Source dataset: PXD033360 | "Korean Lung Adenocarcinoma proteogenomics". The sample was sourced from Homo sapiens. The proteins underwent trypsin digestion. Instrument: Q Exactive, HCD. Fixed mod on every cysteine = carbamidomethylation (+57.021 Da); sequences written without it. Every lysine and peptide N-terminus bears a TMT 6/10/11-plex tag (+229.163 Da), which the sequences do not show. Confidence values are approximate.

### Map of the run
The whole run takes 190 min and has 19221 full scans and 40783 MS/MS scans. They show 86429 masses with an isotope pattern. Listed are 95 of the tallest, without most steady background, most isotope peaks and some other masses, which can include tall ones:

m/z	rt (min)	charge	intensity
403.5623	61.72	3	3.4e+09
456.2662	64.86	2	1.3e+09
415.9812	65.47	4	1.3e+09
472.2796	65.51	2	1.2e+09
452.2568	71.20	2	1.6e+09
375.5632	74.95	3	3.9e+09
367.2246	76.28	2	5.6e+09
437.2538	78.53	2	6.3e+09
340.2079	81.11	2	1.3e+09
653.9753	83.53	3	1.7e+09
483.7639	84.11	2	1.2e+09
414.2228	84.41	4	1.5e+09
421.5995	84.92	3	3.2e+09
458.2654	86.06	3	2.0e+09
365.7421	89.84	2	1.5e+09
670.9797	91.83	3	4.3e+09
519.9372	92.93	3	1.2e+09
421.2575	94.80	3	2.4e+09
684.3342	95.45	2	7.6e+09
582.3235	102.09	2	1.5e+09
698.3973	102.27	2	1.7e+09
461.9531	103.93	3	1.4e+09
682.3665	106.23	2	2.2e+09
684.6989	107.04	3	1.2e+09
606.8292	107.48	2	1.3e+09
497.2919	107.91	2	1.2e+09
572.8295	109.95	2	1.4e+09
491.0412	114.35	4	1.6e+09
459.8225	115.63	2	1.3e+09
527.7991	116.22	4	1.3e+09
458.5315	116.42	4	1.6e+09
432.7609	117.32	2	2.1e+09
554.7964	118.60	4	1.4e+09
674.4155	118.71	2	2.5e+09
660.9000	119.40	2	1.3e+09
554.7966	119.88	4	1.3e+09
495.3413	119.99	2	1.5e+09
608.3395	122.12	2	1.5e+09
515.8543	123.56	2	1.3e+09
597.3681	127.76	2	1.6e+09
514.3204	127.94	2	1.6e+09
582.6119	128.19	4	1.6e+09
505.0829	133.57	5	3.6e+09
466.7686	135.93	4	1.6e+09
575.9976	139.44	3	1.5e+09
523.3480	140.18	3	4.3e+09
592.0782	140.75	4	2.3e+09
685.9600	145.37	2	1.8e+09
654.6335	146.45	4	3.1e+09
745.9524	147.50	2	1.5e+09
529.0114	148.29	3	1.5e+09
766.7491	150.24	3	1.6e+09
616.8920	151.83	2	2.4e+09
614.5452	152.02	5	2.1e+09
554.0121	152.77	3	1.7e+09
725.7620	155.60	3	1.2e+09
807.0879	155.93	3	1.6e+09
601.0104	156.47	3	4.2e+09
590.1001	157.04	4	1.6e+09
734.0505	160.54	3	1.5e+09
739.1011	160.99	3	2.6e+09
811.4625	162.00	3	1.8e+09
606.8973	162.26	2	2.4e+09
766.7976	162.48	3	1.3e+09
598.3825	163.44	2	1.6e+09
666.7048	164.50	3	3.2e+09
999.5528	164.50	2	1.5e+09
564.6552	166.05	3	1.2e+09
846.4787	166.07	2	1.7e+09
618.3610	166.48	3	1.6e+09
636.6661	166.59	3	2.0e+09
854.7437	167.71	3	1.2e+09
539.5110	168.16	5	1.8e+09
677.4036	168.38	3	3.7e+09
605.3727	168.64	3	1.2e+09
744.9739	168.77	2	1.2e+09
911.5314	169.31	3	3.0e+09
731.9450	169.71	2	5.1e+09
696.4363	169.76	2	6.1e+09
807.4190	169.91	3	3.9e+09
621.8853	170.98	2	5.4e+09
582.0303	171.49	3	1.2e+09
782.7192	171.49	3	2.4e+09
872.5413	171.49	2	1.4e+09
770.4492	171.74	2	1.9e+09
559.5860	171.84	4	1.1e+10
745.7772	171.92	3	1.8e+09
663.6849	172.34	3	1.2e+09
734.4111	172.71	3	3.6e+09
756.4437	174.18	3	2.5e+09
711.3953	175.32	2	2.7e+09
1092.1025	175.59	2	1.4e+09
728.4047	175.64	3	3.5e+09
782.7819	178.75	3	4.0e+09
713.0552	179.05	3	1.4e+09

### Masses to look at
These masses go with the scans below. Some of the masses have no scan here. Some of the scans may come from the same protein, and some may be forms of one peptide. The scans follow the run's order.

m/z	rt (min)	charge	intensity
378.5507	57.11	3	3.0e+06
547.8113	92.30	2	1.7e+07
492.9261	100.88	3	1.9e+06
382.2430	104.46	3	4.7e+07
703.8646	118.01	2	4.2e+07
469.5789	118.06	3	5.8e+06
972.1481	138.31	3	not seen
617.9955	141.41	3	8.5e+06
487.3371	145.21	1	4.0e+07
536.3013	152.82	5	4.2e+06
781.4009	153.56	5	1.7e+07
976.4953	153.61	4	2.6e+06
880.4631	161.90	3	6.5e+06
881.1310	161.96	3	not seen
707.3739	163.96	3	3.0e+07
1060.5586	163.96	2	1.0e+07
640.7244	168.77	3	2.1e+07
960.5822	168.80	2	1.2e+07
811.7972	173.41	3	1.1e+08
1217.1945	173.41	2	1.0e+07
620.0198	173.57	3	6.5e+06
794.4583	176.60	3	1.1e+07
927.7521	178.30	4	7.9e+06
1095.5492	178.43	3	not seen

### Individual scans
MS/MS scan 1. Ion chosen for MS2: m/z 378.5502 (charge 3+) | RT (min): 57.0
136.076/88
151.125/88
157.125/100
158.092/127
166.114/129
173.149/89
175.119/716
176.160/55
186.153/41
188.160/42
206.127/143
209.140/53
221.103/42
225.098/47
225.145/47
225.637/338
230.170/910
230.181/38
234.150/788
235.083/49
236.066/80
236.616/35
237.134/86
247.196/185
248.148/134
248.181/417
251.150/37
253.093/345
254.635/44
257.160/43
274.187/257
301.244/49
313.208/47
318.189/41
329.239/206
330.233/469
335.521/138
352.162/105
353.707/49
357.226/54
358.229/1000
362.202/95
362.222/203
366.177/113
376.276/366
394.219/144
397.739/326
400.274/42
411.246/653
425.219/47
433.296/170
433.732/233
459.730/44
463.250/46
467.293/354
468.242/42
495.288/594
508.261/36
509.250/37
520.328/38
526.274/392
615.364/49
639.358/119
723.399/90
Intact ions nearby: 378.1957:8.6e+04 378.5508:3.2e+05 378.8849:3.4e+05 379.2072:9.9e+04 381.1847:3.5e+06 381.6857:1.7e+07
Sequences that fit:
1. QHLDHVR (99%)
Source protein: Trans-3-hydroxy-L-proline dehydratase (L3HYPDH, Q96EM0)
What each peak is:
136.076/88 "?"
151.125/88 "?"
157.125/100 "?"
158.092/127 "y1-NH3"
166.114/129 "?"
173.149/89 "?"
175.119/716 "y1"
176.160/55 "?"
186.153/41 "?"
188.160/42 "?"
206.127/143 "y3(2+)"
209.140/53 "internal HV-CO"
221.103/42 "?"
225.098/47 "internal DH-CO"
225.145/47 "?"
225.637/338 "?"
230.170/910 "cleaved tag"
230.181/38 "?"
234.150/788 "?"
235.083/49 "?"
236.066/80 "?"
236.616/35 "?"
237.134/86 "internal HV"
247.196/185 "?"
248.148/134 "b2(2+)"
248.181/417 "?"
251.150/37 "internal HL"
253.093/345 "internal DH"
254.635/44 "y4-H2O(2+)"
257.160/43 "y2-NH3"
274.187/257 "y2"
301.244/49 "?"
313.208/47 "?"
318.189/41 "?"
329.239/206 "?"
330.233/469 "a1"
335.521/138 "?"
352.162/105 "internal DHV"
353.707/49 "?"
357.226/54 "?"
358.229/1000 "b1"
362.202/95 "b4(2+)"
362.222/203 "?"
366.177/113 "internal HLD"
376.276/366 "?"
394.219/144 "y3-NH3"
397.739/326 "?"
400.274/42 "?"
411.246/653 "y3"
425.219/47 "?"
433.296/170 "?"
433.732/233 "?"
459.730/44 "?"
463.250/46 "?"
467.293/354 "a2"
468.242/42 "?"
495.288/594 "b2"
508.261/36 "y4-H2O"
509.250/37 "y4-NH3"
520.328/38 "?"
526.274/392 "y4"
615.364/49 "?"
639.358/119 "y5"
723.399/90 "b4"

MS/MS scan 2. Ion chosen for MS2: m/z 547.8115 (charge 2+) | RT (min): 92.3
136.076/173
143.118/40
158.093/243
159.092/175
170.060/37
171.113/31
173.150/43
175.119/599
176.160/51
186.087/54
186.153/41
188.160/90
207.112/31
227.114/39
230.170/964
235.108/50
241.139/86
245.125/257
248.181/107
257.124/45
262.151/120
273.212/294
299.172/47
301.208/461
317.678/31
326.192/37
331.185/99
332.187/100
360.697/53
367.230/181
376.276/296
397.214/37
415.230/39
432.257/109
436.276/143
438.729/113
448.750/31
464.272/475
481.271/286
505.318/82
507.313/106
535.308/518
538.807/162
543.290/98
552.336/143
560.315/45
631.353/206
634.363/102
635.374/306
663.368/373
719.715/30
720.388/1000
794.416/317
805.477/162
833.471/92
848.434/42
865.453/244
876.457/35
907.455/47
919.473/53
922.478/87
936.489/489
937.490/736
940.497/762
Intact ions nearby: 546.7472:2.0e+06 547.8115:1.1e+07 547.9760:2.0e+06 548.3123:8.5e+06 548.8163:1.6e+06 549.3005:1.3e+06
Sequences that fit:
1. AYAQGISR (99%)
Source protein: Citrate synthase, mitochondrial (CS, O75390)
What each peak is:
136.076/173 "imm. Y"
143.118/40 "internal GI-CO"
158.093/243 "y1-NH3"
159.092/175 "?"
170.060/37 "?"
171.113/31 "internal GI"
173.150/43 "?"
175.119/599 "y1"
176.160/51 "?"
186.087/54 "internal QG"
186.153/41 "?"
188.160/90 "?"
207.112/31 "internal YA-CO"
227.114/39 "?"
230.170/964 "cleaved tag"
235.108/50 "internal YA"
241.139/86 "?"
245.125/257 "y2-NH3"
248.181/107 "?"
257.124/45 "internal AQG"
262.151/120 "y2"
273.212/294 "a1"
299.172/47 "internal QGI"
301.208/461 "b1"
317.678/31 "?"
326.192/37 "?"
331.185/99 "?"
332.187/100 "?"
360.697/53 "?"
367.230/181 "?"
376.276/296 "?"
397.214/37 "?"
415.230/39 "y4-NH3"
432.257/109 "y4"
436.276/143 "a2"
438.729/113 "?"
448.750/31 "?"
464.272/475 "b2"
481.271/286 "?"
505.318/82 "?"
507.313/106 "a3"
535.308/518 "b3"
538.807/162 "prec-H2O(2+)"
543.290/98 "y5-NH3"
552.336/143 "?"
560.315/45 "y5"
631.353/206 "y6"
634.363/102 "?"
635.374/306 "a4"
663.368/373 "b4"
719.715/30 "?"
720.388/1000 "b5"
794.416/317 "y7"
805.477/162 "a6"
833.471/92 "b6"
848.434/42 "?"
865.453/244 "?"
876.457/35 "?"
907.455/47 "?"
919.473/53 "?"
922.478/87 "?"
936.489/489 "?"
937.490/736 "?"
940.497/762 "?"

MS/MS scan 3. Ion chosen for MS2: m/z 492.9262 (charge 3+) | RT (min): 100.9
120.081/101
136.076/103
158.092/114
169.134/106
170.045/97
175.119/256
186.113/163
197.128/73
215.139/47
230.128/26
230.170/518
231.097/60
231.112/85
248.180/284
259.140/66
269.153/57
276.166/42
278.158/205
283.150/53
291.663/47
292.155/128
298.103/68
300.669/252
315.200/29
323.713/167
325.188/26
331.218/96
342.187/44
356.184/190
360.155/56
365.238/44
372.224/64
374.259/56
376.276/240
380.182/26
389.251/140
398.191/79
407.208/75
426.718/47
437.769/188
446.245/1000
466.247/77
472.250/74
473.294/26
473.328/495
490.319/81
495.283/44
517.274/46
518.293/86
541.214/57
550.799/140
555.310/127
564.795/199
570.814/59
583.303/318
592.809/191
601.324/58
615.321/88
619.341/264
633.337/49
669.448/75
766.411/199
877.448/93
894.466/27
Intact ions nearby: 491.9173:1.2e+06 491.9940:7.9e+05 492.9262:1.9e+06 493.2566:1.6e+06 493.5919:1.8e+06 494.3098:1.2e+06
Sequences that fit:
1. TDHQFTELTR (99%)
Source protein: Citrate synthase, mitochondrial (CS, O75390)
What each peak is:
120.081/101 "imm. F"
136.076/103 "?"
158.092/114 "y1-NH3"
169.134/106 "?"
170.045/97 "?"
175.119/256 "y1"
186.113/163 "?"
197.128/73 "internal LT-H2O"
215.139/47 "internal LT"
230.128/26 "?"
230.170/518 "cleaved tag"
231.097/60 "internal TE"
231.112/85 "?"
248.180/284 "?"
259.140/66 "y2-NH3"
269.153/57 "?"
276.166/42 "y2"
278.158/205 "?"
283.150/53 "b3-H2O(2+)"
291.663/47 "?"
292.155/128 "b3(2+)"
298.103/68 "?"
300.669/252 "?"
315.200/29 "?"
323.713/167 "?"
325.188/26 "?"
331.218/96 "b1"
342.187/44 "?"
356.184/190 "b4(2+)"
360.155/56 "?"
365.238/44 "?"
372.224/64 "y3-NH3"
374.259/56 "?"
376.276/240 "?"
380.182/26 "?"
389.251/140 "y3"
398.191/79 "?"
407.208/75 "?"
426.718/47 "?"
437.769/188 "?"
446.245/1000 "b2"
466.247/77 "?"
472.250/74 "?"
473.294/26 "?"
473.328/495 "?"
490.319/81 "?"
495.283/44 "?"
517.274/46 "?"
518.293/86 "y4"
541.214/57 "?"
550.799/140 "?"
555.310/127 "a3"
564.795/199 "?"
570.814/59 "?"
583.303/318 "b3"
592.809/191 "?"
601.324/58 "?"
615.321/88 "?"
619.341/264 "y5"
633.337/49 "?"
669.448/75 "?"
766.411/199 "y6"
877.448/93 "y7-NH3"
894.466/27 "y7"

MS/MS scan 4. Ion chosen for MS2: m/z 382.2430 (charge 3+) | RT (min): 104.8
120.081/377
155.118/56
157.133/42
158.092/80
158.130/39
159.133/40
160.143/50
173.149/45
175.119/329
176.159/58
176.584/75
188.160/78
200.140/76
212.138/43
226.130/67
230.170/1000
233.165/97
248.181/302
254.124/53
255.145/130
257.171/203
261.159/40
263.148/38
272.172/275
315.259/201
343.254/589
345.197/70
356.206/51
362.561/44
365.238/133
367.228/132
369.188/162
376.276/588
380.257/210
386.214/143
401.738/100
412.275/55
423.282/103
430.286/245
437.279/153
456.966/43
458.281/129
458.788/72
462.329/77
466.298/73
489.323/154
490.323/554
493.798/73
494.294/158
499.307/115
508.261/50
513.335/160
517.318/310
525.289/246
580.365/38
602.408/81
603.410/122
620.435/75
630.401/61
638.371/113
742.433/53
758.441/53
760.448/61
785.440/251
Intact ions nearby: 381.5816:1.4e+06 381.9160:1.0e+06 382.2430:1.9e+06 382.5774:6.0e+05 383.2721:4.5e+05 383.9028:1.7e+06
Sequences that fit:
1. IFIRNPR (99%)
Source protein: Unconventional myosin-Ib (MYO1B, O43795)
What each peak is:
120.081/377 "imm. F"
155.118/56 "?"
157.133/42 "?"
158.092/80 "y1-NH3"
158.130/39 "?"
159.133/40 "?"
160.143/50 "?"
173.149/45 "?"
175.119/329 "y1"
176.159/58 "?"
176.584/75 "?"
188.160/78 "?"
200.140/76 "?"
212.138/43 "?"
226.130/67 "?"
230.170/1000 "cleaved tag"
233.165/97 "internal FI-CO"
248.181/302 "?"
254.124/53 "?"
255.145/130 "y2-NH3"
257.171/203 "?"
261.159/40 "internal FI"
263.148/38 "y4-NH3(2+)"
272.172/275 "y2"
315.259/201 "a1"
343.254/589 "b1"
345.197/70 "?"
356.206/51 "?"
362.561/44 "?"
365.238/133 "?"
367.228/132 "?"
369.188/162 "y3-NH3"
376.276/588 "?"
380.257/210 "b4(2+)"
386.214/143 "y3"
401.738/100 "y6(2+)"
412.275/55 "?"
423.282/103 "?"
430.286/245 "?"
437.279/153 "b5(2+)"
456.966/43 "?"
458.281/129 "?"
458.788/72 "?"
462.329/77 "a2"
466.298/73 "?"
489.323/154 "?"
490.323/554 "b2"
493.798/73 "?"
494.294/158 "?"
499.307/115 "?"
508.261/50 "?"
513.335/160 "?"
517.318/310 "?"
525.289/246 "y4-NH3"
580.365/38 "?"
602.408/81 "?"
603.410/122 "b3"
620.435/75 "?"
630.401/61 "?"
638.371/113 "y5-NH3"
742.433/53 "?"
758.441/53 "?"
760.448/61 "?"
785.440/251 "y6-NH3"

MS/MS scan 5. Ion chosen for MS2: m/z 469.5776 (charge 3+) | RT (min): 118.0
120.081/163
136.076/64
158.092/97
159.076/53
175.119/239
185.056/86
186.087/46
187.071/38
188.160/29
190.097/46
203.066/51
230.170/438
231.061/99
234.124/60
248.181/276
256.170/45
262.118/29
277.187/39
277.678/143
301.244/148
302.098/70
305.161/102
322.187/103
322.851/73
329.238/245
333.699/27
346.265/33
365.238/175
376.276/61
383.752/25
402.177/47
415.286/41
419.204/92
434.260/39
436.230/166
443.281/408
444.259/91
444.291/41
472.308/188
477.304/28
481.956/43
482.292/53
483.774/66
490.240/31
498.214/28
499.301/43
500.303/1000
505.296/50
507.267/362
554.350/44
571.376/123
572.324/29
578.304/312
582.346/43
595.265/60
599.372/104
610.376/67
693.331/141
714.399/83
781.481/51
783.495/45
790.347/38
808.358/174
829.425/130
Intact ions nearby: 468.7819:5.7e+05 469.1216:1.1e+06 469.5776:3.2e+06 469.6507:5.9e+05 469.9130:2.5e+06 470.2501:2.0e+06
Sequences that fit:
1. VNGVDDAANFR (99%)
Source protein: Unconventional myosin-Ib (MYO1B, O43795)
What each peak is:
120.081/163 "imm. F"
136.076/64 "?"
158.092/97 "y1-NH3"
159.076/53 "internal DA-CO"
175.119/239 "y1"
185.056/86 "?"
186.087/46 "internal AN"
187.071/38 "internal DA"
188.160/29 "?"
190.097/46 "?"
203.066/51 "internal DD-CO"
230.170/438 "cleaved tag"
231.061/99 "internal DD"
234.124/60 "internal NF-CO"
248.181/276 "?"
256.170/45 "?"
262.118/29 "internal NF"
277.187/39 "?"
277.678/143 "?"
301.244/148 "a1"
302.098/70 "internal DDA"
305.161/102 "y2-NH3"
322.187/103 "y2"
322.851/73 "?"
329.238/245 "b1"
333.699/27 "?"
346.265/33 "?"
365.238/175 "?"
376.276/61 "?"
383.752/25 "?"
402.177/47 "?"
415.286/41 "a2"
419.204/92 "y3-NH3"
434.260/39 "?"
436.230/166 "y3"
443.281/408 "b2"
444.259/91 "?"
444.291/41 "?"
472.308/188 "a3"
477.304/28 "?"
481.956/43 "?"
482.292/53 "b3-H2O"
483.774/66 "?"
490.240/31 "y4-NH3"
498.214/28 "?"
499.301/43 "?"
500.303/1000 "b3"
505.296/50 "?"
507.267/362 "y4"
554.350/44 "?"
571.376/123 "a4"
572.324/29 "?"
578.304/312 "y5"
582.346/43 "b4-NH3"
595.265/60 "?"
599.372/104 "b4"
610.376/67 "?"
693.331/141 "y6"
714.399/83 "b5"
781.481/51 "?"
783.495/45 "?"
790.347/38 "y7-H2O"
808.358/174 "y7"
829.425/130 "b6"

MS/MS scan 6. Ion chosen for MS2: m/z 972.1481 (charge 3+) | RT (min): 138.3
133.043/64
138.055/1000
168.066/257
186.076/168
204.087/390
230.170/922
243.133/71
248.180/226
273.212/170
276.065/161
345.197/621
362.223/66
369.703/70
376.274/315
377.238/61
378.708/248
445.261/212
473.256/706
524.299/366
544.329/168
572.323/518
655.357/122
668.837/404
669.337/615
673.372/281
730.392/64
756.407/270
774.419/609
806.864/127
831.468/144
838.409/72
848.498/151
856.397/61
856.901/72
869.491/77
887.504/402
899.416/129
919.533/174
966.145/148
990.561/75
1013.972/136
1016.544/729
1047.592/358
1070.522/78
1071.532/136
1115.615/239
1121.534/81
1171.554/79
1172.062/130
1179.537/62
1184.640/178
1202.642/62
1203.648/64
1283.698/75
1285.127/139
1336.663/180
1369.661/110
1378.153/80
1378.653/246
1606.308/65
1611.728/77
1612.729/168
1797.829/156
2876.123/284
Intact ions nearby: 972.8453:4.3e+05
Sequences that fit:
1. DQVTTLEVSVCDCEGAAGVCRK via the M+2 peak (99%)
Source protein: Cadherin-1 (CDH1, P12830)
What each peak is:
133.043/64 "imm. C(cam)"
138.055/1000 "?"
168.066/257 "?"
186.076/168 "?"
204.087/390 "?"
230.170/922 "cleaved tag"
243.133/71 "internal LE"
248.180/226 "?"
273.212/170 "?"
276.065/161 "internal CD"
345.197/621 "b1"
362.223/66 "?"
369.703/70 "?"
376.274/315 "y1"
377.238/61 "?"
378.708/248 "?"
445.261/212 "a2"
473.256/706 "b2"
524.299/366 "y8(2+)"
544.329/168 "a3"
572.323/518 "b3"
655.357/122 "b4-H2O"
668.837/404 "y10(2+)"
669.337/615 "y10(2+) isotope"
673.372/281 "b4"
730.392/64 "?"
756.407/270 "b5-H2O"
774.419/609 "b5"
806.864/127 "?"
831.468/144 "y5-NH3"
838.409/72 "?"
848.498/151 "y5"
856.397/61 "?"
856.901/72 "?"
869.491/77 "b6-H2O"
887.504/402 "b6"
899.416/129 "y14(2+)"
919.533/174 "y6"
966.145/148 "?"
990.561/75 "?"
1013.972/136 "?"
1016.544/729 "b7"
1047.592/358 "y8"
1070.522/78 "?"
1071.532/136 "?"
1115.615/239 "b8"
1121.534/81 "?"
1171.554/79 "?"
1172.062/130 "?"
1179.537/62 "?"
1184.640/178 "b9-H2O"
1202.642/62 "b9"
1203.648/64 "b9 isotope"
1283.698/75 "b10-H2O"
1285.127/139 "?"
1336.663/180 "y10"
1369.661/110 "?"
1378.153/80 "?"
1378.653/246 "?"
1606.308/65 "?"
1611.728/77 "y12"
1612.729/168 "y12 isotope"
1797.829/156 "y14"
2876.123/284 "?"

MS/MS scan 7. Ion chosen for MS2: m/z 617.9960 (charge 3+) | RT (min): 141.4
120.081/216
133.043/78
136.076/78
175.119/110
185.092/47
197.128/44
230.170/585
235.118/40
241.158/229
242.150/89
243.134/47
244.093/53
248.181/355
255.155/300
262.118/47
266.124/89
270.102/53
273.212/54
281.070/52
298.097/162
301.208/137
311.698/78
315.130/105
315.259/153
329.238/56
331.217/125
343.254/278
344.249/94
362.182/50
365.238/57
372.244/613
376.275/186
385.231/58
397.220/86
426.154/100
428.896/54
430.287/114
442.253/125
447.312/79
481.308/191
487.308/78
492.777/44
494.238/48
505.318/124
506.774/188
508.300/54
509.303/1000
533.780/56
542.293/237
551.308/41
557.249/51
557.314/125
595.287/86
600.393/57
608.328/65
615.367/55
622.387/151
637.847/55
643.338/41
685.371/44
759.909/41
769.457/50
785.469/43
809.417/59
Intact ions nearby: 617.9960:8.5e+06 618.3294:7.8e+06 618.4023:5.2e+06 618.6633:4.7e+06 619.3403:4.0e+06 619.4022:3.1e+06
Sequences that fit:
1. AAHIFNEALVCHQI (99%)
Source protein: Unconventional myosin-Ib (MYO1B, O43795)
What each peak is:
120.081/216 "imm. F"
133.043/78 "imm. C(cam)"
136.076/78 "?"
175.119/110 "?"
185.092/47 "?"
197.128/44 "?"
230.170/585 "cleaved tag"
235.118/40 "?"
241.158/229 "?"
242.150/89 "y2-H2O"
243.134/47 "y2-NH3"
244.093/53 "internal NE"
248.181/355 "?"
255.155/300 "b3(2+)"
262.118/47 "internal FN"
266.124/89 "internal HQ"
270.102/53 "internal CH-CO"
273.212/54 "a1"
281.070/52 "?"
298.097/162 "internal CH"
301.208/137 "b1"
311.698/78 "b4(2+)"
315.130/105 "internal NEA"
315.259/153 "?"
329.238/56 "?"
331.217/125 "?"
343.254/278 "?"
344.249/94 "a2"
362.182/50 "?"
365.238/57 "?"
372.244/613 "b2"
376.275/186 "?"
385.231/58 "b5(2+)"
397.220/86 "y3"
426.154/100 "internal CHQ"
428.896/54 "?"
430.287/114 "?"
442.253/125 "b6(2+)"
447.312/79 "?"
481.308/191 "a3"
487.308/78 "?"
492.777/44 "?"
494.238/48 "?"
505.318/124 "?"
506.774/188 "b7(2+)"
508.300/54 "?"
509.303/1000 "b3"
533.780/56 "b8-NH3(2+)"
542.293/237 "b8(2+)"
551.308/41 "?"
557.249/51 "y4"
557.314/125 "?"
595.287/86 "?"
600.393/57 "?"
608.328/65 "?"
615.367/55 "?"
622.387/151 "b4"
637.847/55 "?"
643.338/41 "?"
685.371/44 "?"
759.909/41 "?"
769.457/50 "b5"
785.469/43 "?"
809.417/59 "?"

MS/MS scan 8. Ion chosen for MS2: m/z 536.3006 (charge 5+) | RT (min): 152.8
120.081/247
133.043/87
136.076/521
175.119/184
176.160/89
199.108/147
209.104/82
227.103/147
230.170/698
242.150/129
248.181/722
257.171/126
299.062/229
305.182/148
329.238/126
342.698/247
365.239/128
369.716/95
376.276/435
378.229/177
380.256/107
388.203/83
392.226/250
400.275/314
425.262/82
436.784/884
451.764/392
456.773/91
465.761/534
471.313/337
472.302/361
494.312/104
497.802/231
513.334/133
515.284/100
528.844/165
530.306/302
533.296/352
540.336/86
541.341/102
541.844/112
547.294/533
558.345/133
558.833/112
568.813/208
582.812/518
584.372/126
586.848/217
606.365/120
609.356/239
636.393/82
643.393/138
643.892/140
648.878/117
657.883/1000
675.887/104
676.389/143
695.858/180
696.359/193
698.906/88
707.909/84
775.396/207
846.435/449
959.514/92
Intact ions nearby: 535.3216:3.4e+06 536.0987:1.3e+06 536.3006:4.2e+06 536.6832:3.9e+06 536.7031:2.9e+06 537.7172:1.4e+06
Sequences that fit:
1. VAASCGAIQYIPTELDQVRK (99%)
Source protein: Eukaryotic translation initiation factor 3 subunit M (EIF3M, Q7L2H7)
What each peak is:
120.081/247 "?"
133.043/87 "imm. C(cam)"
136.076/521 "imm. Y"
175.119/184 "?"
176.160/89 "?"
199.108/147 "?"
209.104/82 "?"
227.103/147 "?"
230.170/698 "cleaved tag"
242.150/129 "internal GAI"
248.181/722 "?"
257.171/126 "?"
299.062/229 "?"
305.182/148 "?"
329.238/126 "b1"
342.698/247 "?"
365.239/128 "?"
369.716/95 "?"
376.276/435 "y1"
378.229/177 "?"
380.256/107 "y4(2+)"
388.203/83 "?"
392.226/250 "?"
400.275/314 "b2"
425.262/82 "?"
436.784/884 "?"
451.764/392 "?"
456.773/91 "?"
465.761/534 "?"
471.313/337 "b3"
472.302/361 "?"
494.312/104 "y6(2+)"
497.802/231 "?"
513.334/133 "?"
515.284/100 "?"
528.844/165 "?"
530.306/302 "?"
533.296/352 "?"
540.336/86 "b4-H2O"
541.341/102 "?"
541.844/112 "?"
547.294/533 "?"
558.345/133 "b4"
558.833/112 "y7(2+)"
568.813/208 "?"
582.812/518 "?"
584.372/126 "?"
586.848/217 "?"
606.365/120 "?"
609.356/239 "y8(2+)"
636.393/82 "?"
643.393/138 "?"
643.892/140 "?"
648.878/117 "y9-H2O(2+)"
657.883/1000 "y9(2+)"
675.887/104 "?"
676.389/143 "?"
695.858/180 "?"
696.359/193 "?"
698.906/88 "?"
707.909/84 "?"
775.396/207 "b6"
846.435/449 "b7"
959.514/92 "b8"

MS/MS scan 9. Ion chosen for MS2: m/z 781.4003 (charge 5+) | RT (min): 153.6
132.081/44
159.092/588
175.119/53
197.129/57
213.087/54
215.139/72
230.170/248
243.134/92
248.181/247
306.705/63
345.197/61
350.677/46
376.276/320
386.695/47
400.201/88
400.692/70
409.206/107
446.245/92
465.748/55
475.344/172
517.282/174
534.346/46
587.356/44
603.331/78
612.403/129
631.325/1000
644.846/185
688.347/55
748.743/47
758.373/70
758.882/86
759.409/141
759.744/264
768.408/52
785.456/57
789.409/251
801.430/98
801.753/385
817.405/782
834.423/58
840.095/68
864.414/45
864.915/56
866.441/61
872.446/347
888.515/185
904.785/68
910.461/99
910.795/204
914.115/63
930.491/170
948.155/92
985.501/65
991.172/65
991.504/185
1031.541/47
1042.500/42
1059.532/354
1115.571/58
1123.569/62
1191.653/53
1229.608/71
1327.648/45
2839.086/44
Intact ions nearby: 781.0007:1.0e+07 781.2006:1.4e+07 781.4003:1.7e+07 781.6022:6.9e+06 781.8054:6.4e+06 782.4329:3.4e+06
Sequences that fit:
1. DTANWLEINPDTGAISTRAELDREDFEHVK via the M+2 peak (60%)
2. DTANWLEIN[+0.9840]PDTGAISTRAELDREDFEHVK via the M+1 peak (35%)
Either deamidation, or the instrument picked a heavier isotope.
Source protein: Cadherin-1 (CDH1, P12830)
What each peak is, assuming the first:
132.081/44 "?"
159.092/588 "imm. W"
175.119/53 "?"
197.129/57 "?"
213.087/54 "internal PD"
215.139/72 "internal LE-CO"
230.170/248 "cleaved tag"
243.134/92 "internal LE"
248.181/247 "?"
306.705/63 "y3(2+)"
345.197/61 "b1"
350.677/46 "?"
376.276/320 "y1"
386.695/47 "?"
400.201/88 "?"
400.692/70 "?"
409.206/107 "?"
446.245/92 "b2"
465.748/55 "?"
475.344/172 "y2"
517.282/174 "b3"
534.346/46 "?"
587.356/44 "?"
603.331/78 "a4"
612.403/129 "y3"
631.325/1000 "b4"
644.846/185 "y8(2+)"
688.347/55 "?"
748.743/47 "?"
758.373/70 "?"
758.882/86 "?"
759.409/141 "?"
759.744/264 "?"
768.408/52 "?"
785.456/57 "?"
789.409/251 "a5"
801.430/98 "?"
801.753/385 "y19(3+)"
817.405/782 "b5"
834.423/58 "?"
840.095/68 "y20(3+)"
864.414/45 "?"
864.915/56 "?"
866.441/61 "?"
872.446/347 "y21(3+)"
888.515/185 "y5"
904.785/68 "?"
910.461/99 "y22(3+)"
910.795/204 "y22(3+) isotope"
914.115/63 "?"
930.491/170 "b6"
948.155/92 "y23(3+)"
985.501/65 "?"
991.172/65 "y24(3+)"
991.504/185 "y24(3+) isotope"
1031.541/47 "a7"
1042.500/42 "b7-NH3"
1059.532/354 "b7"
1115.571/58 "?"
1123.569/62 "?"
1191.653/53 "?"
1229.608/71 "?"
1327.648/45 "?"
2839.086/44 "?"

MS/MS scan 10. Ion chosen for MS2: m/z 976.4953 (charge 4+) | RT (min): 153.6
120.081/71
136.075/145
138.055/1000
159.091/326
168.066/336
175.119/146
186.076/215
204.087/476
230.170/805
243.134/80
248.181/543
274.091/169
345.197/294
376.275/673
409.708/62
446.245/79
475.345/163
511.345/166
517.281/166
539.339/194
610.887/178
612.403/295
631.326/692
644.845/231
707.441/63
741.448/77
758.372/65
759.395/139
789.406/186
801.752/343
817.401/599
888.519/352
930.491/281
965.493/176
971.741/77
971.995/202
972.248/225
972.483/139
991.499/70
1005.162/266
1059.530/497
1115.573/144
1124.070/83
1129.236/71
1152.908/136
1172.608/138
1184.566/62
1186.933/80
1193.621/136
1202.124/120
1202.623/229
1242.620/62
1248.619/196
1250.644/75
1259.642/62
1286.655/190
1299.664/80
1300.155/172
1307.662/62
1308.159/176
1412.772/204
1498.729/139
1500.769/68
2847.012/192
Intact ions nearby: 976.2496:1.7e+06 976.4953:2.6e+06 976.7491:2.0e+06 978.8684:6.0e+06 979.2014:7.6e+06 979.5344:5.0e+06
Sequences that fit:
1. DTANWLEINPDTGAISTRAELDREDFEHVK via the M+2 peak (55%)
2. DTANWLEIN[+0.9840]PDTGAISTRAELDREDFEHVK via the M+1 peak (30%)
Either deamidation, or the instrument picked a heavier isotope.
Source protein: Cadherin-1 (CDH1, P12830)
What each peak is, assuming the first:
120.081/71 "imm. F"
136.075/145 "?"
138.055/1000 "?"
159.091/326 "imm. W"
168.066/336 "?"
175.119/146 "?"
186.076/215 "?"
204.087/476 "?"
230.170/805 "cleaved tag"
243.134/80 "internal LE"
248.181/543 "?"
274.091/169 "?"
345.197/294 "b1"
376.275/673 "y1"
409.708/62 "?"
446.245/79 "b2"
475.345/163 "y2"
511.345/166 "?"
517.281/166 "b3"
539.339/194 "?"
610.887/178 "?"
612.403/295 "y3"
631.326/692 "b4"
644.845/231 "y8(2+)"
707.441/63 "?"
741.448/77 "y4"
758.372/65 "?"
759.395/139 "?"
789.406/186 "a5"
801.752/343 "y19(3+)"
817.401/599 "b5"
888.519/352 "y5"
930.491/281 "b6"
965.493/176 "?"
971.741/77 "prec-NH3(4+)"
971.995/202 "prec-NH3(4+) isotope"
972.248/225 "prec-NH3(4+) 2nd isotope"
972.483/139 "?"
991.499/70 "?"
1005.162/266 "b25(3+)"
1059.530/497 "b7"
1115.573/144 "?"
1124.070/83 "?"
1129.236/71 "?"
1152.908/136 "?"
1172.608/138 "b8"
1184.566/62 "?"
1186.933/80 "?"
1193.621/136 "y19-NH3(2+)"
1202.124/120 "y19(2+)"
1202.623/229 "y19(2+) isotope"
1242.620/62 "?"
1248.619/196 "?"
1250.644/75 "y20-H2O(2+)"
1259.642/62 "y20(2+)"
1286.655/190 "b9"
1299.664/80 "y21-NH3(2+)"
1300.155/172 "y21-NH3(2+) isotope"
1307.662/62 "?"
1308.159/176 "y21(2+)"
1412.772/204 "?"
1498.729/139 "b11"
1500.769/68 "?"
2847.012/192 "?"

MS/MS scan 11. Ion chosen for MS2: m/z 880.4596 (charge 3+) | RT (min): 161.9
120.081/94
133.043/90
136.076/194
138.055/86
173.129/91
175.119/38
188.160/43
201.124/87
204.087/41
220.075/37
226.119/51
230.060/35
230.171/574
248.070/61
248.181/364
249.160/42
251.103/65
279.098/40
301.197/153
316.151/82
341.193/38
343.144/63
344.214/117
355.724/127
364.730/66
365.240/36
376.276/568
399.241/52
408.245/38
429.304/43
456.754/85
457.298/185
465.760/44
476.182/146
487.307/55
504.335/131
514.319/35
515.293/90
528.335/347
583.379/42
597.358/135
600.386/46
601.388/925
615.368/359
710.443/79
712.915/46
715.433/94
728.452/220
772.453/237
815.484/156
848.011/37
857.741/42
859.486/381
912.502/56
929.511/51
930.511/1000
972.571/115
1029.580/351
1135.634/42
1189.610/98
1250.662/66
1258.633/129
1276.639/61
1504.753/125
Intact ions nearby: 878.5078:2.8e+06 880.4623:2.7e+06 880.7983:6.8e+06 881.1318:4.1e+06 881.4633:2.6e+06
Sequences that fit:
1. NLASLSDVCSIDYISGNPQK (99%)
Source protein: Tudor domain-containing protein 7 (TDRD7, Q8NHU6)
What each peak is:
120.081/94 "?"
133.043/90 "imm. C(cam)"
136.076/194 "imm. Y"
138.055/86 "?"
173.129/91 "internal SL-CO"
175.119/38 "?"
188.160/43 "?"
201.124/87 "internal SL"
204.087/41 "?"
220.075/37 "internal CS-CO"
226.119/51 "internal PQ"
230.060/35 "internal CS-H2O"
230.171/574 "cleaved tag"
248.070/61 "internal CS"
248.181/364 "?"
249.160/42 "?"
251.103/65 "internal DY-CO"
279.098/40 "internal DY"
301.197/153 "y3(2+)"
316.151/82 "internal LSD"
341.193/38 "?"
343.144/63 "?"
344.214/117 "b1"
355.724/127 "?"
364.730/66 "?"
365.240/36 "?"
376.276/568 "y1"
399.241/52 "?"
408.245/38 "?"
429.304/43 "a2"
456.754/85 "?"
457.298/185 "b2"
465.760/44 "?"
476.182/146 "internal CSID"
487.307/55 "y2-NH3"
504.335/131 "y2"
514.319/35 "?"
515.293/90 "?"
528.335/347 "b3"
583.379/42 "y3-H2O"
597.358/135 "b4-H2O"
600.386/46 "?"
601.388/925 "y3"
615.368/359 "b4"
710.443/79 "b5-H2O"
712.915/46 "?"
715.433/94 "y4"
728.452/220 "b5"
772.453/237 "y5"
815.484/156 "b6"
848.011/37 "?"
857.741/42 "?"
859.486/381 "y6"
912.502/56 "b7-H2O"
929.511/51 "?"
930.511/1000 "b7"
972.571/115 "y7"
1029.580/351 "b8"
1135.634/42 "y8"
1189.610/98 "b9"
1250.662/66 "y9"
1258.633/129 "b10-H2O"
1276.639/61 "b10"
1504.753/125 "b12"

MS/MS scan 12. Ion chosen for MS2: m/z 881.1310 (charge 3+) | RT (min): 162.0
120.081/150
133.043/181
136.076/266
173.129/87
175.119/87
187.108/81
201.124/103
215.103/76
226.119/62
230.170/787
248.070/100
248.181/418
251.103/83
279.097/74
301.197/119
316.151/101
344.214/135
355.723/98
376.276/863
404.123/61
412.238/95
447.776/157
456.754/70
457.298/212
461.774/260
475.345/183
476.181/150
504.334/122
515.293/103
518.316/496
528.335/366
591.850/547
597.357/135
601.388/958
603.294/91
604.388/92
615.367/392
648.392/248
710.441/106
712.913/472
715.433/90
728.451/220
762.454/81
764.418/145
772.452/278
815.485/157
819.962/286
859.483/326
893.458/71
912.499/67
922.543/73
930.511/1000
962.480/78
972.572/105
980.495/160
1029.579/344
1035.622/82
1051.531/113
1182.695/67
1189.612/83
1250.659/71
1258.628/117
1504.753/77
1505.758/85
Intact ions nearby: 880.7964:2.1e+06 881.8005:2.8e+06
Sequences that fit:
1. NLASLSDVCSIDYISGNPQK via the M+2 peak (99%)
Source protein: Tudor domain-containing protein 7 (TDRD7, Q8NHU6)
What each peak is:
120.081/150 "?"
133.043/181 "imm. C(cam)"
136.076/266 "imm. Y"
173.129/87 "internal SL-CO"
175.119/87 "?"
187.108/81 "internal DV-CO"
201.124/103 "internal SL"
215.103/76 "internal DV"
226.119/62 "internal PQ"
230.170/787 "cleaved tag"
248.070/100 "internal CS"
248.181/418 "?"
251.103/83 "internal DY-CO"
279.097/74 "internal DY"
301.197/119 "y3(2+)"
316.151/101 "internal LSD"
344.214/135 "b1"
355.723/98 "?"
376.276/863 "y1"
404.123/61 "?"
412.238/95 "?"
447.776/157 "?"
456.754/70 "?"
457.298/212 "b2"
461.774/260 "?"
475.345/183 "?"
476.181/150 "internal CSID"
504.334/122 "y2"
515.293/103 "?"
518.316/496 "?"
528.335/366 "b3"
591.850/547 "?"
597.357/135 "b4-H2O"
601.388/958 "y3"
603.294/91 "?"
604.388/92 "?"
615.367/392 "b4"
648.392/248 "?"
710.441/106 "b5-H2O"
712.913/472 "?"
715.433/90 "y4"
728.451/220 "b5"
762.454/81 "?"
764.418/145 "?"
772.452/278 "y5"
815.485/157 "b6"
819.962/286 "?"
859.483/326 "y6"
893.458/71 "?"
912.499/67 "b7-H2O"
922.543/73 "?"
930.511/1000 "b7"
962.480/78 "?"
972.572/105 "y7"
980.495/160 "?"
1029.579/344 "b8"
1035.622/82 "?"
1051.531/113 "?"
1182.695/67 "?"
1189.612/83 "b9"
1250.659/71 "y9"
1258.628/117 "b10-H2O"
1504.753/77 "b12"
1505.758/85 "b12 isotope"

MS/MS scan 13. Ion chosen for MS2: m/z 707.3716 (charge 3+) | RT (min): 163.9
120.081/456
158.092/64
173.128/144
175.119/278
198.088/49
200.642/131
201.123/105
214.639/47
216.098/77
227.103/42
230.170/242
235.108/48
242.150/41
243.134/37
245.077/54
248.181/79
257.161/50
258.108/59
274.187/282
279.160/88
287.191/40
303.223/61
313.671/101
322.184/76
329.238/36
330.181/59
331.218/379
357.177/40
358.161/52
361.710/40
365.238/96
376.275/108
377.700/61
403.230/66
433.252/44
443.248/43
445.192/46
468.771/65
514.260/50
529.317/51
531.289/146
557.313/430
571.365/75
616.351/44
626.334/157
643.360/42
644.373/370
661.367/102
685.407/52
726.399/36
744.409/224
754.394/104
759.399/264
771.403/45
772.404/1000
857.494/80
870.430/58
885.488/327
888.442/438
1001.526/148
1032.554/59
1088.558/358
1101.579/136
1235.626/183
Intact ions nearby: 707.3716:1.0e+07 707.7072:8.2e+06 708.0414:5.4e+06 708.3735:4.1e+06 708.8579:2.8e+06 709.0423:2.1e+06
Sequences that fit:
1. TPESQLFSIEDIQEVR (99%)
Source protein: Isoform 2 of 1-phosphatidylinositol 4,5-bisphosphate phosphodiesterase delta-1 (PLCD1, P51178-2) (or a close relative)
What each peak is:
120.081/456 "imm. F"
158.092/64 "y1-NH3"
173.128/144 "internal SI-CO"
175.119/278 "y1"
198.088/49 "internal SQ-H2O"
200.642/131 "?"
201.123/105 "internal SI"
214.639/47 "?"
216.098/77 "internal SQ"
227.103/42 "internal PE"
230.170/242 "cleaved tag"
235.108/48 "internal FS"
242.150/41 "internal QL"
243.134/37 "internal IE"
245.077/54 "internal ED"
248.181/79 "?"
257.161/50 "y2-NH3"
258.108/59 "internal QE"
274.187/282 "y2"
279.160/88 "?"
287.191/40 "?"
303.223/61 "a1"
313.671/101 "?"
322.184/76 "?"
329.238/36 "?"
330.181/59 "?"
331.218/379 "b1"
357.177/40 "internal DIQ"
358.161/52 "internal IED"
361.710/40 "?"
365.238/96 "?"
376.275/108 "?"
377.700/61 "?"
403.230/66 "y3"
433.252/44 "?"
443.248/43 "?"
445.192/46 "internal SIED"
468.771/65 "?"
514.260/50 "y4-NH3"
529.317/51 "a3"
531.289/146 "y4"
557.313/430 "b3"
571.365/75 "?"
616.351/44 "?"
626.334/157 "b4-H2O"
643.360/42 "?"
644.373/370 "y5"
661.367/102 "?"
685.407/52 "?"
726.399/36 "?"
744.409/224 "a5"
754.394/104 "b5-H2O"
759.399/264 "y6"
771.403/45 "?"
772.404/1000 "b5"
857.494/80 "a6"
870.430/58 "y7-H2O"
885.488/327 "b6"
888.442/438 "y7"
1001.526/148 "y8"
1032.554/59 "b7"
1088.558/358 "y9"
1101.579/136 "b8-H2O"
1235.626/183 "y10"

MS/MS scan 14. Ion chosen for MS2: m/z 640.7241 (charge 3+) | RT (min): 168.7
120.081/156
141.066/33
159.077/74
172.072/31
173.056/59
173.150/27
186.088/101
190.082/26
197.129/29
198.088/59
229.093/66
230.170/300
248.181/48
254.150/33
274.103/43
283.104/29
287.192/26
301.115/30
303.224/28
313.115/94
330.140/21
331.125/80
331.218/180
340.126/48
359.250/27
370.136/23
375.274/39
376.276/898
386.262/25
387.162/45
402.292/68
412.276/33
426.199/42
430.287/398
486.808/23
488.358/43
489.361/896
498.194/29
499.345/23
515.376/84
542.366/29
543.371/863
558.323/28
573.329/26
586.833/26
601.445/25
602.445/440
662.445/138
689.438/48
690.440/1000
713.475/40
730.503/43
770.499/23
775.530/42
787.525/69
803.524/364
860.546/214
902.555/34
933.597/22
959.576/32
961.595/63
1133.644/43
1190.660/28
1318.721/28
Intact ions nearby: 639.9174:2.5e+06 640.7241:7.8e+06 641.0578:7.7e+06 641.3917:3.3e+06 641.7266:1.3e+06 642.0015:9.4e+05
Sequences that fit:
1. TVLFLGTGDGQLLK (99%)
Source protein: Plexin-C1 (PLXNC1, O60486)
What each peak is:
120.081/156 "imm. F"
141.066/33 "internal GT-H2O"
159.077/74 "internal GT"
172.072/31 "?"
173.056/59 "internal GD"
173.150/27 "?"
186.088/101 "internal GQ"
190.082/26 "?"
197.129/29 "?"
198.088/59 "?"
229.093/66 "?"
230.170/300 "cleaved tag"
248.181/48 "?"
254.150/33 "?"
274.103/43 "internal TGD"
283.104/29 "?"
287.192/26 "?"
301.115/30 "internal DGQ"
303.224/28 "a1"
313.115/94 "?"
330.140/21 "?"
331.125/80 "internal GTGD"
331.218/180 "b1"
340.126/48 "?"
359.250/27 "y1-NH3"
370.136/23 "?"
375.274/39 "?"
376.276/898 "y1"
386.262/25 "?"
387.162/45 "?"
402.292/68 "a2"
412.276/33 "b2-H2O"
426.199/42 "?"
430.287/398 "b2"
486.808/23 "?"
488.358/43 "?"
489.361/896 "y2"
498.194/29 "?"
499.345/23 "?"
515.376/84 "a3"
542.366/29 "?"
543.371/863 "b3"
558.323/28 "?"
573.329/26 "?"
586.833/26 "?"
601.445/25 "?"
602.445/440 "y3"
662.445/138 "a4"
689.438/48 "?"
690.440/1000 "b4"
713.475/40 "y4-NH3"
730.503/43 "y4"
770.499/23 "y5-NH3"
775.530/42 "a5"
787.525/69 "y5"
803.524/364 "b5"
860.546/214 "b6"
902.555/34 "y6"
933.597/22 "a7"
959.576/32 "y7"
961.595/63 "b7"
1133.644/43 "b9"
1190.660/28 "b10"
1318.721/28 "b11"

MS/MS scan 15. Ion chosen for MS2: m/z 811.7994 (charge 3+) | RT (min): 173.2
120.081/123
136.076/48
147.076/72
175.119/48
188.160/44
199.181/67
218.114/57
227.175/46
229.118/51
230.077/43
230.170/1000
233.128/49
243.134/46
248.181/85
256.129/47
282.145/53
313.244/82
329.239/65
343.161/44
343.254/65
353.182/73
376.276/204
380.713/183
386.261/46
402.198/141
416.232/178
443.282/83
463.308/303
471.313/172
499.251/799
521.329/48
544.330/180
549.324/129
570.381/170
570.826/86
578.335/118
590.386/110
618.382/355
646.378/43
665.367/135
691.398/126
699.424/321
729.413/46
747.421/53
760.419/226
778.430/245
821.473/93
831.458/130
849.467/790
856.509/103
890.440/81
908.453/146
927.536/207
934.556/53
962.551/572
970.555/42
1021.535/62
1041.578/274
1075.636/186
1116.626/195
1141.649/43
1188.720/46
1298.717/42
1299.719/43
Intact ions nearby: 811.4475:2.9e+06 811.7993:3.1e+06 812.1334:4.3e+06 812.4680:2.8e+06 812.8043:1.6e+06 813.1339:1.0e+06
Sequences that fit:
1. VNTFSALLLEPYKPPSAQ (99%)
Source protein: ATPase GET3 (GET3, O43681)
What each peak is:
120.081/123 "imm. F"
136.076/48 "imm. Y"
147.076/72 "y1"
175.119/48 "?"
188.160/44 "?"
199.181/67 "internal LL-CO"
218.114/57 "y2"
227.175/46 "internal LL"
229.118/51 "?"
230.077/43 "?"
230.170/1000 "cleaved tag"
233.128/49 "?"
243.134/46 "internal LE"
248.181/85 "?"
256.129/47 "internal PSA"
282.145/53 "internal PPS"
313.244/82 "?"
329.239/65 "b1"
343.161/44 "?"
343.254/65 "?"
353.182/73 "internal PPSA"
376.276/204 "?"
380.713/183 "?"
386.261/46 "?"
402.198/141 "y4"
416.232/178 "?"
443.282/83 "b2"
463.308/303 "?"
471.313/172 "?"
499.251/799 "y5"
521.329/48 "internal YK"
544.330/180 "b3"
549.324/129 "?"
570.381/170 "?"
570.826/86 "?"
578.335/118 "?"
590.386/110 "?"
618.382/355 "internal PYK"
646.378/43 "?"
665.367/135 "?"
691.398/126 "b4"
699.424/321 "?"
729.413/46 "?"
747.421/53 "internal EPYK"
760.419/226 "b5-H2O"
778.430/245 "b5"
821.473/93 "a6"
831.458/130 "b6-H2O"
849.467/790 "b6"
856.509/103 "y6"
890.440/81 "?"
908.453/146 "?"
927.536/207 "?"
934.556/53 "a7"
962.551/572 "b7"
970.555/42 "?"
1021.535/62 "?"
1041.578/274 "?"
1075.636/186 "b8"
1116.626/195 "y8"
1141.649/43 "?"
1188.720/46 "b9"
1298.717/42 "?"
1299.719/43 "?"

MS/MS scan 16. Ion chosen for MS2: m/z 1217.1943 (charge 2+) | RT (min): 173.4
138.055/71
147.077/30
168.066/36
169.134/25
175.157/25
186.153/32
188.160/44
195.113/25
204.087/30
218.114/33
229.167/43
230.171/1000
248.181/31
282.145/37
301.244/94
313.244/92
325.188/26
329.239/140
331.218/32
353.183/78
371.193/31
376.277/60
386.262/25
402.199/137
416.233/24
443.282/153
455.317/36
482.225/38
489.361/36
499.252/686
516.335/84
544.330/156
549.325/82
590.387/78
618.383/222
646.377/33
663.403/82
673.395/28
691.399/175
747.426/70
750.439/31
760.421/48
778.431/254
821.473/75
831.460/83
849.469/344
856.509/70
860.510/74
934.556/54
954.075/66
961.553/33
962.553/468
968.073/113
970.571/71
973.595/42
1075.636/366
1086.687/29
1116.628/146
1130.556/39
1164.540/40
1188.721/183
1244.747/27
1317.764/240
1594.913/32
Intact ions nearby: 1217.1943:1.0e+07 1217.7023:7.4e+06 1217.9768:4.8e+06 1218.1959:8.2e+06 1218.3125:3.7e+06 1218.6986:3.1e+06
The same neutral mass as scan 15, in a different charge state and at about the same time. Recurring here: scan 15's b8, b9, y1, y2, y4, y5, y6 and y8.
Sequences that fit:
1. VNTFSALLLEPYKPPSAQ (99%)
Source protein: ATPase GET3 (GET3, O43681)
What each peak is:
138.055/71 "?"
147.077/30 "y1"
168.066/36 "?"
169.134/25 "?"
175.157/25 "?"
186.153/32 "?"
188.160/44 "?"
195.113/25 "internal PP"
204.087/30 "?"
218.114/33 "y2"
229.167/43 "?"
230.171/1000 "cleaved tag"
248.181/31 "?"
282.145/37 "internal PPS"
301.244/94 "a1"
313.244/92 "?"
325.188/26 "?"
329.239/140 "b1"
331.218/32 "?"
353.183/78 "internal PPSA"
371.193/31 "?"
376.277/60 "?"
386.262/25 "?"
402.199/137 "y4"
416.233/24 "?"
443.282/153 "b2"
455.317/36 "internal KP"
482.225/38 "y5-NH3"
489.361/36 "?"
499.252/686 "y5"
516.335/84 "a3"
544.330/156 "b3"
549.325/82 "?"
590.387/78 "?"
618.383/222 "internal PYK"
646.377/33 "?"
663.403/82 "a4"
673.395/28 "?"
691.399/175 "b4"
747.426/70 "internal EPYK"
750.439/31 "a5"
760.421/48 "b5-H2O"
778.431/254 "b5"
821.473/75 "a6"
831.460/83 "b6-H2O"
849.469/344 "b6"
856.509/70 "y6"
860.510/74 "?"
934.556/54 "a7"
954.075/66 "?"
961.553/33 "?"
962.553/468 "b7"
968.073/113 "b13(2+)"
970.571/71 "?"
973.595/42 "?"
1075.636/366 "b8"
1086.687/29 "?"
1116.628/146 "y8"
1130.556/39 "?"
1164.540/40 "?"
1188.721/183 "b9"
1244.747/27 "?"
1317.764/240 "b10"
1594.913/32 "?"

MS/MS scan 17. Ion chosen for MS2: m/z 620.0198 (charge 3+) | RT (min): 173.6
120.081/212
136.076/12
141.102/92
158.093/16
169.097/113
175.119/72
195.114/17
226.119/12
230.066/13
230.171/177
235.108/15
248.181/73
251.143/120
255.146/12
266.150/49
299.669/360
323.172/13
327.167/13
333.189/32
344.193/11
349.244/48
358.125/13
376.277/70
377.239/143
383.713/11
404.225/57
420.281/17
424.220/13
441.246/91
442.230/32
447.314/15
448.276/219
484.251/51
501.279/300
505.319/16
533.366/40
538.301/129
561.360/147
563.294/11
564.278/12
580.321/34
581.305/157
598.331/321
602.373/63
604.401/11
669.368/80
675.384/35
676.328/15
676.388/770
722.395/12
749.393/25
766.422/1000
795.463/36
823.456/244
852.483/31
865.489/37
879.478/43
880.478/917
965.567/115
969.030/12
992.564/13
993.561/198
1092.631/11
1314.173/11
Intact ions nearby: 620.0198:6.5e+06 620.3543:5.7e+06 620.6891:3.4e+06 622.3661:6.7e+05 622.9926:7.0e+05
Sequences that fit:
1. FALDFGLVPAPPAGTR (99%)
Source protein: Trans-3-hydroxy-L-proline dehydratase (L3HYPDH, Q96EM0)
What each peak is:
120.081/212 "imm. F"
136.076/12 "?"
141.102/92 "internal PA-CO"
158.093/16 "y1-NH3"
169.097/113 "internal PA"
175.119/72 "y1"
195.114/17 "internal PP"
226.119/12 "internal PAG"
230.066/13 "?"
230.171/177 "cleaved tag"
235.108/15 "?"
248.181/73 "?"
251.143/120 "y5(2+)"
255.146/12 "?"
266.150/49 "internal PAP"
299.669/360 "y6(2+)"
323.172/13 "internal PPAG"
327.167/13 "internal PAGT"
333.189/32 "y3"
344.193/11 "?"
349.244/48 "a1"
358.125/13 "?"
376.277/70 "?"
377.239/143 "b1"
383.713/11 "y8(2+)"
404.225/57 "y4"
420.281/17 "a2"
424.220/13 "internal PPAGT"
441.246/91 "?"
442.230/32 "?"
447.314/15 "?"
448.276/219 "b2"
484.251/51 "y5-NH3"
501.279/300 "y5"
505.319/16 "?"
533.366/40 "a3"
538.301/129 "?"
561.360/147 "b3"
563.294/11 "?"
564.278/12 "?"
580.321/34 "y6-H2O"
581.305/157 "y6-NH3"
598.331/321 "y6"
602.373/63 "?"
604.401/11 "?"
669.368/80 "y7"
675.384/35 "?"
676.328/15 "?"
676.388/770 "b4"
722.395/12 "?"
749.393/25 "y8-NH3"
766.422/1000 "y8"
795.463/36 "a5"
823.456/244 "b5"
852.483/31 "a6"
865.489/37 "y9"
879.478/43 "?"
880.478/917 "b6"
965.567/115 "a7"
969.030/12 "?"
992.564/13 "?"
993.561/198 "b7"
1092.631/11 "b8"
1314.173/11 "?"

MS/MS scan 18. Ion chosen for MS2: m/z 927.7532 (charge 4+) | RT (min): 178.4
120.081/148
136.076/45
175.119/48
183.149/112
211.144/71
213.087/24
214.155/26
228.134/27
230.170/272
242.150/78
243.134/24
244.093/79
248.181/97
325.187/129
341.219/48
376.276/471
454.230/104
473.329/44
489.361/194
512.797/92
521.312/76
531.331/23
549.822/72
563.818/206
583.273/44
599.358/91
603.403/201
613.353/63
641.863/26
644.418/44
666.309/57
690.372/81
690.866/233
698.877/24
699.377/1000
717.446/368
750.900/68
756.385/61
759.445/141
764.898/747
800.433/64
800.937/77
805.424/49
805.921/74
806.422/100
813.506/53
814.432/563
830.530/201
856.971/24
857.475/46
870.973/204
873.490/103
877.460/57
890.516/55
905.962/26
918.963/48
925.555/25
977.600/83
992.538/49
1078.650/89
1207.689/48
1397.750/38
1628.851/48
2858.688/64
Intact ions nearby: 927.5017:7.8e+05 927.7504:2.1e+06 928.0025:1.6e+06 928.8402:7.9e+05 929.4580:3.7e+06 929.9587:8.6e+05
Sequences that fit:
1. TSLLDNM[+15.9949]IGVGDMVLLEPLNEETFINNLK via the M+1 peak (65%)
2. TSLLDNMIGVGDM[+15.9949]VLLEPLNEETFINNLK via the M+1 peak (20%)
Positional isomers that this scan does not fully resolve.
Source protein: Unconventional myosin-Ib (MYO1B, O43795)
What each peak is, assuming the first:
120.081/148 "imm. F"
136.076/45 "?"
175.119/48 "?"
183.149/112 "?"
211.144/71 "?"
213.087/24 "?"
214.155/26 "?"
228.134/27 "?"
230.170/272 "cleaved tag"
242.150/78 "?"
243.134/24 "?"
244.093/79 "?"
248.181/97 "?"
325.187/129 "internal PLN"
341.219/48 "?"
376.276/471 "y1"
454.230/104 "internal EPLN"
473.329/44 "?"
489.361/194 "y2"
512.797/92 "?"
521.312/76 "?"
531.331/23 "b3"
549.822/72 "?"
563.818/206 "?"
583.273/44 "internal PLNEE"
599.358/91 "?"
603.403/201 "y3"
613.353/63 "?"
641.863/26 "?"
644.418/44 "b4"
666.309/57 "?"
690.372/81 "?"
690.866/233 "?"
698.877/24 "?"
699.377/1000 "?"
717.446/368 "y4"
750.900/68 "?"
756.385/61 "?"
759.445/141 "b5"
764.898/747 "?"
800.433/64 "?"
800.937/77 "?"
805.424/49 "?"
805.921/74 "?"
806.422/100 "?"
813.506/53 "y5-NH3"
814.432/563 "?"
830.530/201 "y5"
856.971/24 "?"
857.475/46 "?"
870.973/204 "?"
873.490/103 "b6"
877.460/57 "?"
890.516/55 "?"
905.962/26 "?"
918.963/48 "?"
925.555/25 "?"
977.600/83 "y6"
992.538/49 "?"
1078.650/89 "y7"
1207.689/48 "y8"
1397.750/38 "b12-CH4SO"
1628.851/48 "?"
2858.688/64 "?"

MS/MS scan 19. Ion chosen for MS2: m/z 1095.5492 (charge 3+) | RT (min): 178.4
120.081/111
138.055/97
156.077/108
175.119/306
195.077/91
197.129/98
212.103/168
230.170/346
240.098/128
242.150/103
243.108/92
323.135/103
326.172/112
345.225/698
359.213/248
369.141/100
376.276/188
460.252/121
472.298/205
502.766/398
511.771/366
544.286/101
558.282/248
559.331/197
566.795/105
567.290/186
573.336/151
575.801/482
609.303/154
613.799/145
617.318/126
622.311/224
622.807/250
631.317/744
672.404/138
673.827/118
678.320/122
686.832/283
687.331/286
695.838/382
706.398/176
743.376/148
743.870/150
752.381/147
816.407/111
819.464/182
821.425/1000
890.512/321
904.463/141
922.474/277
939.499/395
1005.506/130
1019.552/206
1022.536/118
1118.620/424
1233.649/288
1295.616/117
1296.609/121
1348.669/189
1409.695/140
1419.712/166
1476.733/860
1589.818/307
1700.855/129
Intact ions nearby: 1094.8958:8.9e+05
Sequences that fit:
1. EISFDTM[+15.9949]QQELQIGADDVEAFVIDAVR (99%)
Source protein: Eukaryotic translation initiation factor 3 subunit M (EIF3M, Q7L2H7)
What each peak is:
120.081/111 "imm. F"
138.055/97 "?"
156.077/108 "?"
175.119/306 "y1"
195.077/91 "?"
197.129/98 "?"
212.103/168 "?"
230.170/346 "cleaved tag"
240.098/128 "?"
242.150/103 "internal LQ"
243.108/92 "?"
323.135/103 "?"
326.172/112 "?"
345.225/698 "y3"
359.213/248 "b1"
369.141/100 "?"
376.276/188 "?"
460.252/121 "y4"
472.298/205 "b2"
502.766/398 "?"
511.771/366 "?"
544.286/101 "?"
558.282/248 "?"
559.331/197 "b3"
566.795/105 "?"
567.290/186 "?"
573.336/151 "y5"
575.801/482 "?"
609.303/154 "?"
613.799/145 "?"
617.318/126 "?"
622.311/224 "?"
622.807/250 "?"
631.317/744 "?"
672.404/138 "y6"
673.827/118 "?"
678.320/122 "?"
686.832/283 "?"
687.331/286 "?"
695.838/382 "?"
706.398/176 "b4"
743.376/148 "?"
743.870/150 "?"
752.381/147 "?"
816.407/111 "?"
819.464/182 "?"
821.425/1000 "b5"
890.512/321 "y8"
904.463/141 "b6-H2O"
922.474/277 "b6"
939.499/395 "?"
1005.506/130 "b7-CH4SO"
1019.552/206 "y9"
1022.536/118 "?"
1118.620/424 "y10"
1233.649/288 "y11"
1295.616/117 "?"
1296.609/121 "?"
1348.669/189 "y12"
1409.695/140 "?"
1419.712/166 "y13"
1476.733/860 "y14"
1589.818/307 "y15"
1700.855/129 "y16-NH3"

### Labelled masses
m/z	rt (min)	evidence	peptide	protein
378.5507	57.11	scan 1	QHLDHVR	L3HYPDH
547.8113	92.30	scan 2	AYAQGISR	CS
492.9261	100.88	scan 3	TDHQFTELTR	CS
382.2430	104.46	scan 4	IFIRNPR	MYO1B
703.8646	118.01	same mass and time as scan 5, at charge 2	VNGVDDAANFR	MYO1B
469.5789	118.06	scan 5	VNGVDDAANFR	MYO1B
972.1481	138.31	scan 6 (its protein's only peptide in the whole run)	DQVTTLEVSVCDCEGAAGVCRK via the M+2 peak	CDH1 (rests on one peptide)
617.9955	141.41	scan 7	AAHIFNEALVCHQI	MYO1B
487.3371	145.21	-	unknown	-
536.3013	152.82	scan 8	VAASCGAIQYIPTELDQVRK	EIF3M
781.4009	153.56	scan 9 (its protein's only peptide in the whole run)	DTANWLEINPDTGAISTRAELDREDFEHVK via the M+2 peak (uncertain)	CDH1 (rests on one peptide)
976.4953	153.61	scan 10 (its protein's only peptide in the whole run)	DTANWLEINPDTGAISTRAELDREDFEHVK via the M+2 peak (uncertain)	CDH1 (rests on one peptide)
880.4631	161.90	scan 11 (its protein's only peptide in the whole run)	NLASLSDVCSIDYISGNPQK	TDRD7 (rests on one peptide)
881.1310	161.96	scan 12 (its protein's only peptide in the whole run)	NLASLSDVCSIDYISGNPQK via the M+2 peak	TDRD7 (rests on one peptide)
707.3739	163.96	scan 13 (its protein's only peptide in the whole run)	TPESQLFSIEDIQEVR	PLCD1 (or a close relative) (rests on one peptide)
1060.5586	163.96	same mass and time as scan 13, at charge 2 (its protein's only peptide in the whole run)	TPESQLFSIEDIQEVR	PLCD1 (or a close relative) (rests on one peptide)
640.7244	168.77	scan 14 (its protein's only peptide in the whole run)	TVLFLGTGDGQLLK	PLXNC1 (rests on one peptide)
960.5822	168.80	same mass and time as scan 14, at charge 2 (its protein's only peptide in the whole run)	TVLFLGTGDGQLLK	PLXNC1 (rests on one peptide)
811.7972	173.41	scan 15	VNTFSALLLEPYKPPSAQ	GET3
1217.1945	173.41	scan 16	VNTFSALLLEPYKPPSAQ	GET3
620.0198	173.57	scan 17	FALDFGLVPAPPAGTR	L3HYPDH
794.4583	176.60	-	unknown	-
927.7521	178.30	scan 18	TSLLDNM[+15.9949]IGVGDMVLLEPLNEETFINNLK via the M+1 peak (site uncertain)	MYO1B
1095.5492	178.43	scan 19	EISFDTM[+15.9949]QQELQIGADDVEAFVIDAVR	EIF3M

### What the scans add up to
- Scans 1 and 17: 2 peptides of Trans-3-hydroxy-L-proline dehydratase (L3HYPDH, Q96EM0). These scans cover residues 56-62 and 114-129 of its 354 residues.
- Scans 2 and 3: 2 peptides of Citrate synthase, mitochondrial (CS, O75390). These scans cover residues 184-191 and 247-256 of its 466 residues.
- Scans 4, 5, 7 and 18: 4 peptides of Unconventional myosin-Ib (MYO1B, O43795). These scans cover residues 8-36, 242-252, 603-616 and 685-691 of its 1136 residues.
- Scans 6, 9 and 10: 2 peptides of Cadherin-1 (CDH1, P12830). These scans cover residues 528-557 and 676-697 of its 882 residues.
- Scans 8 and 19: 2 peptides of Eukaryotic translation initiation factor 3 subunit M (EIF3M, Q7L2H7). These scans cover residues 130-149 and 291-317 of its 374 residues.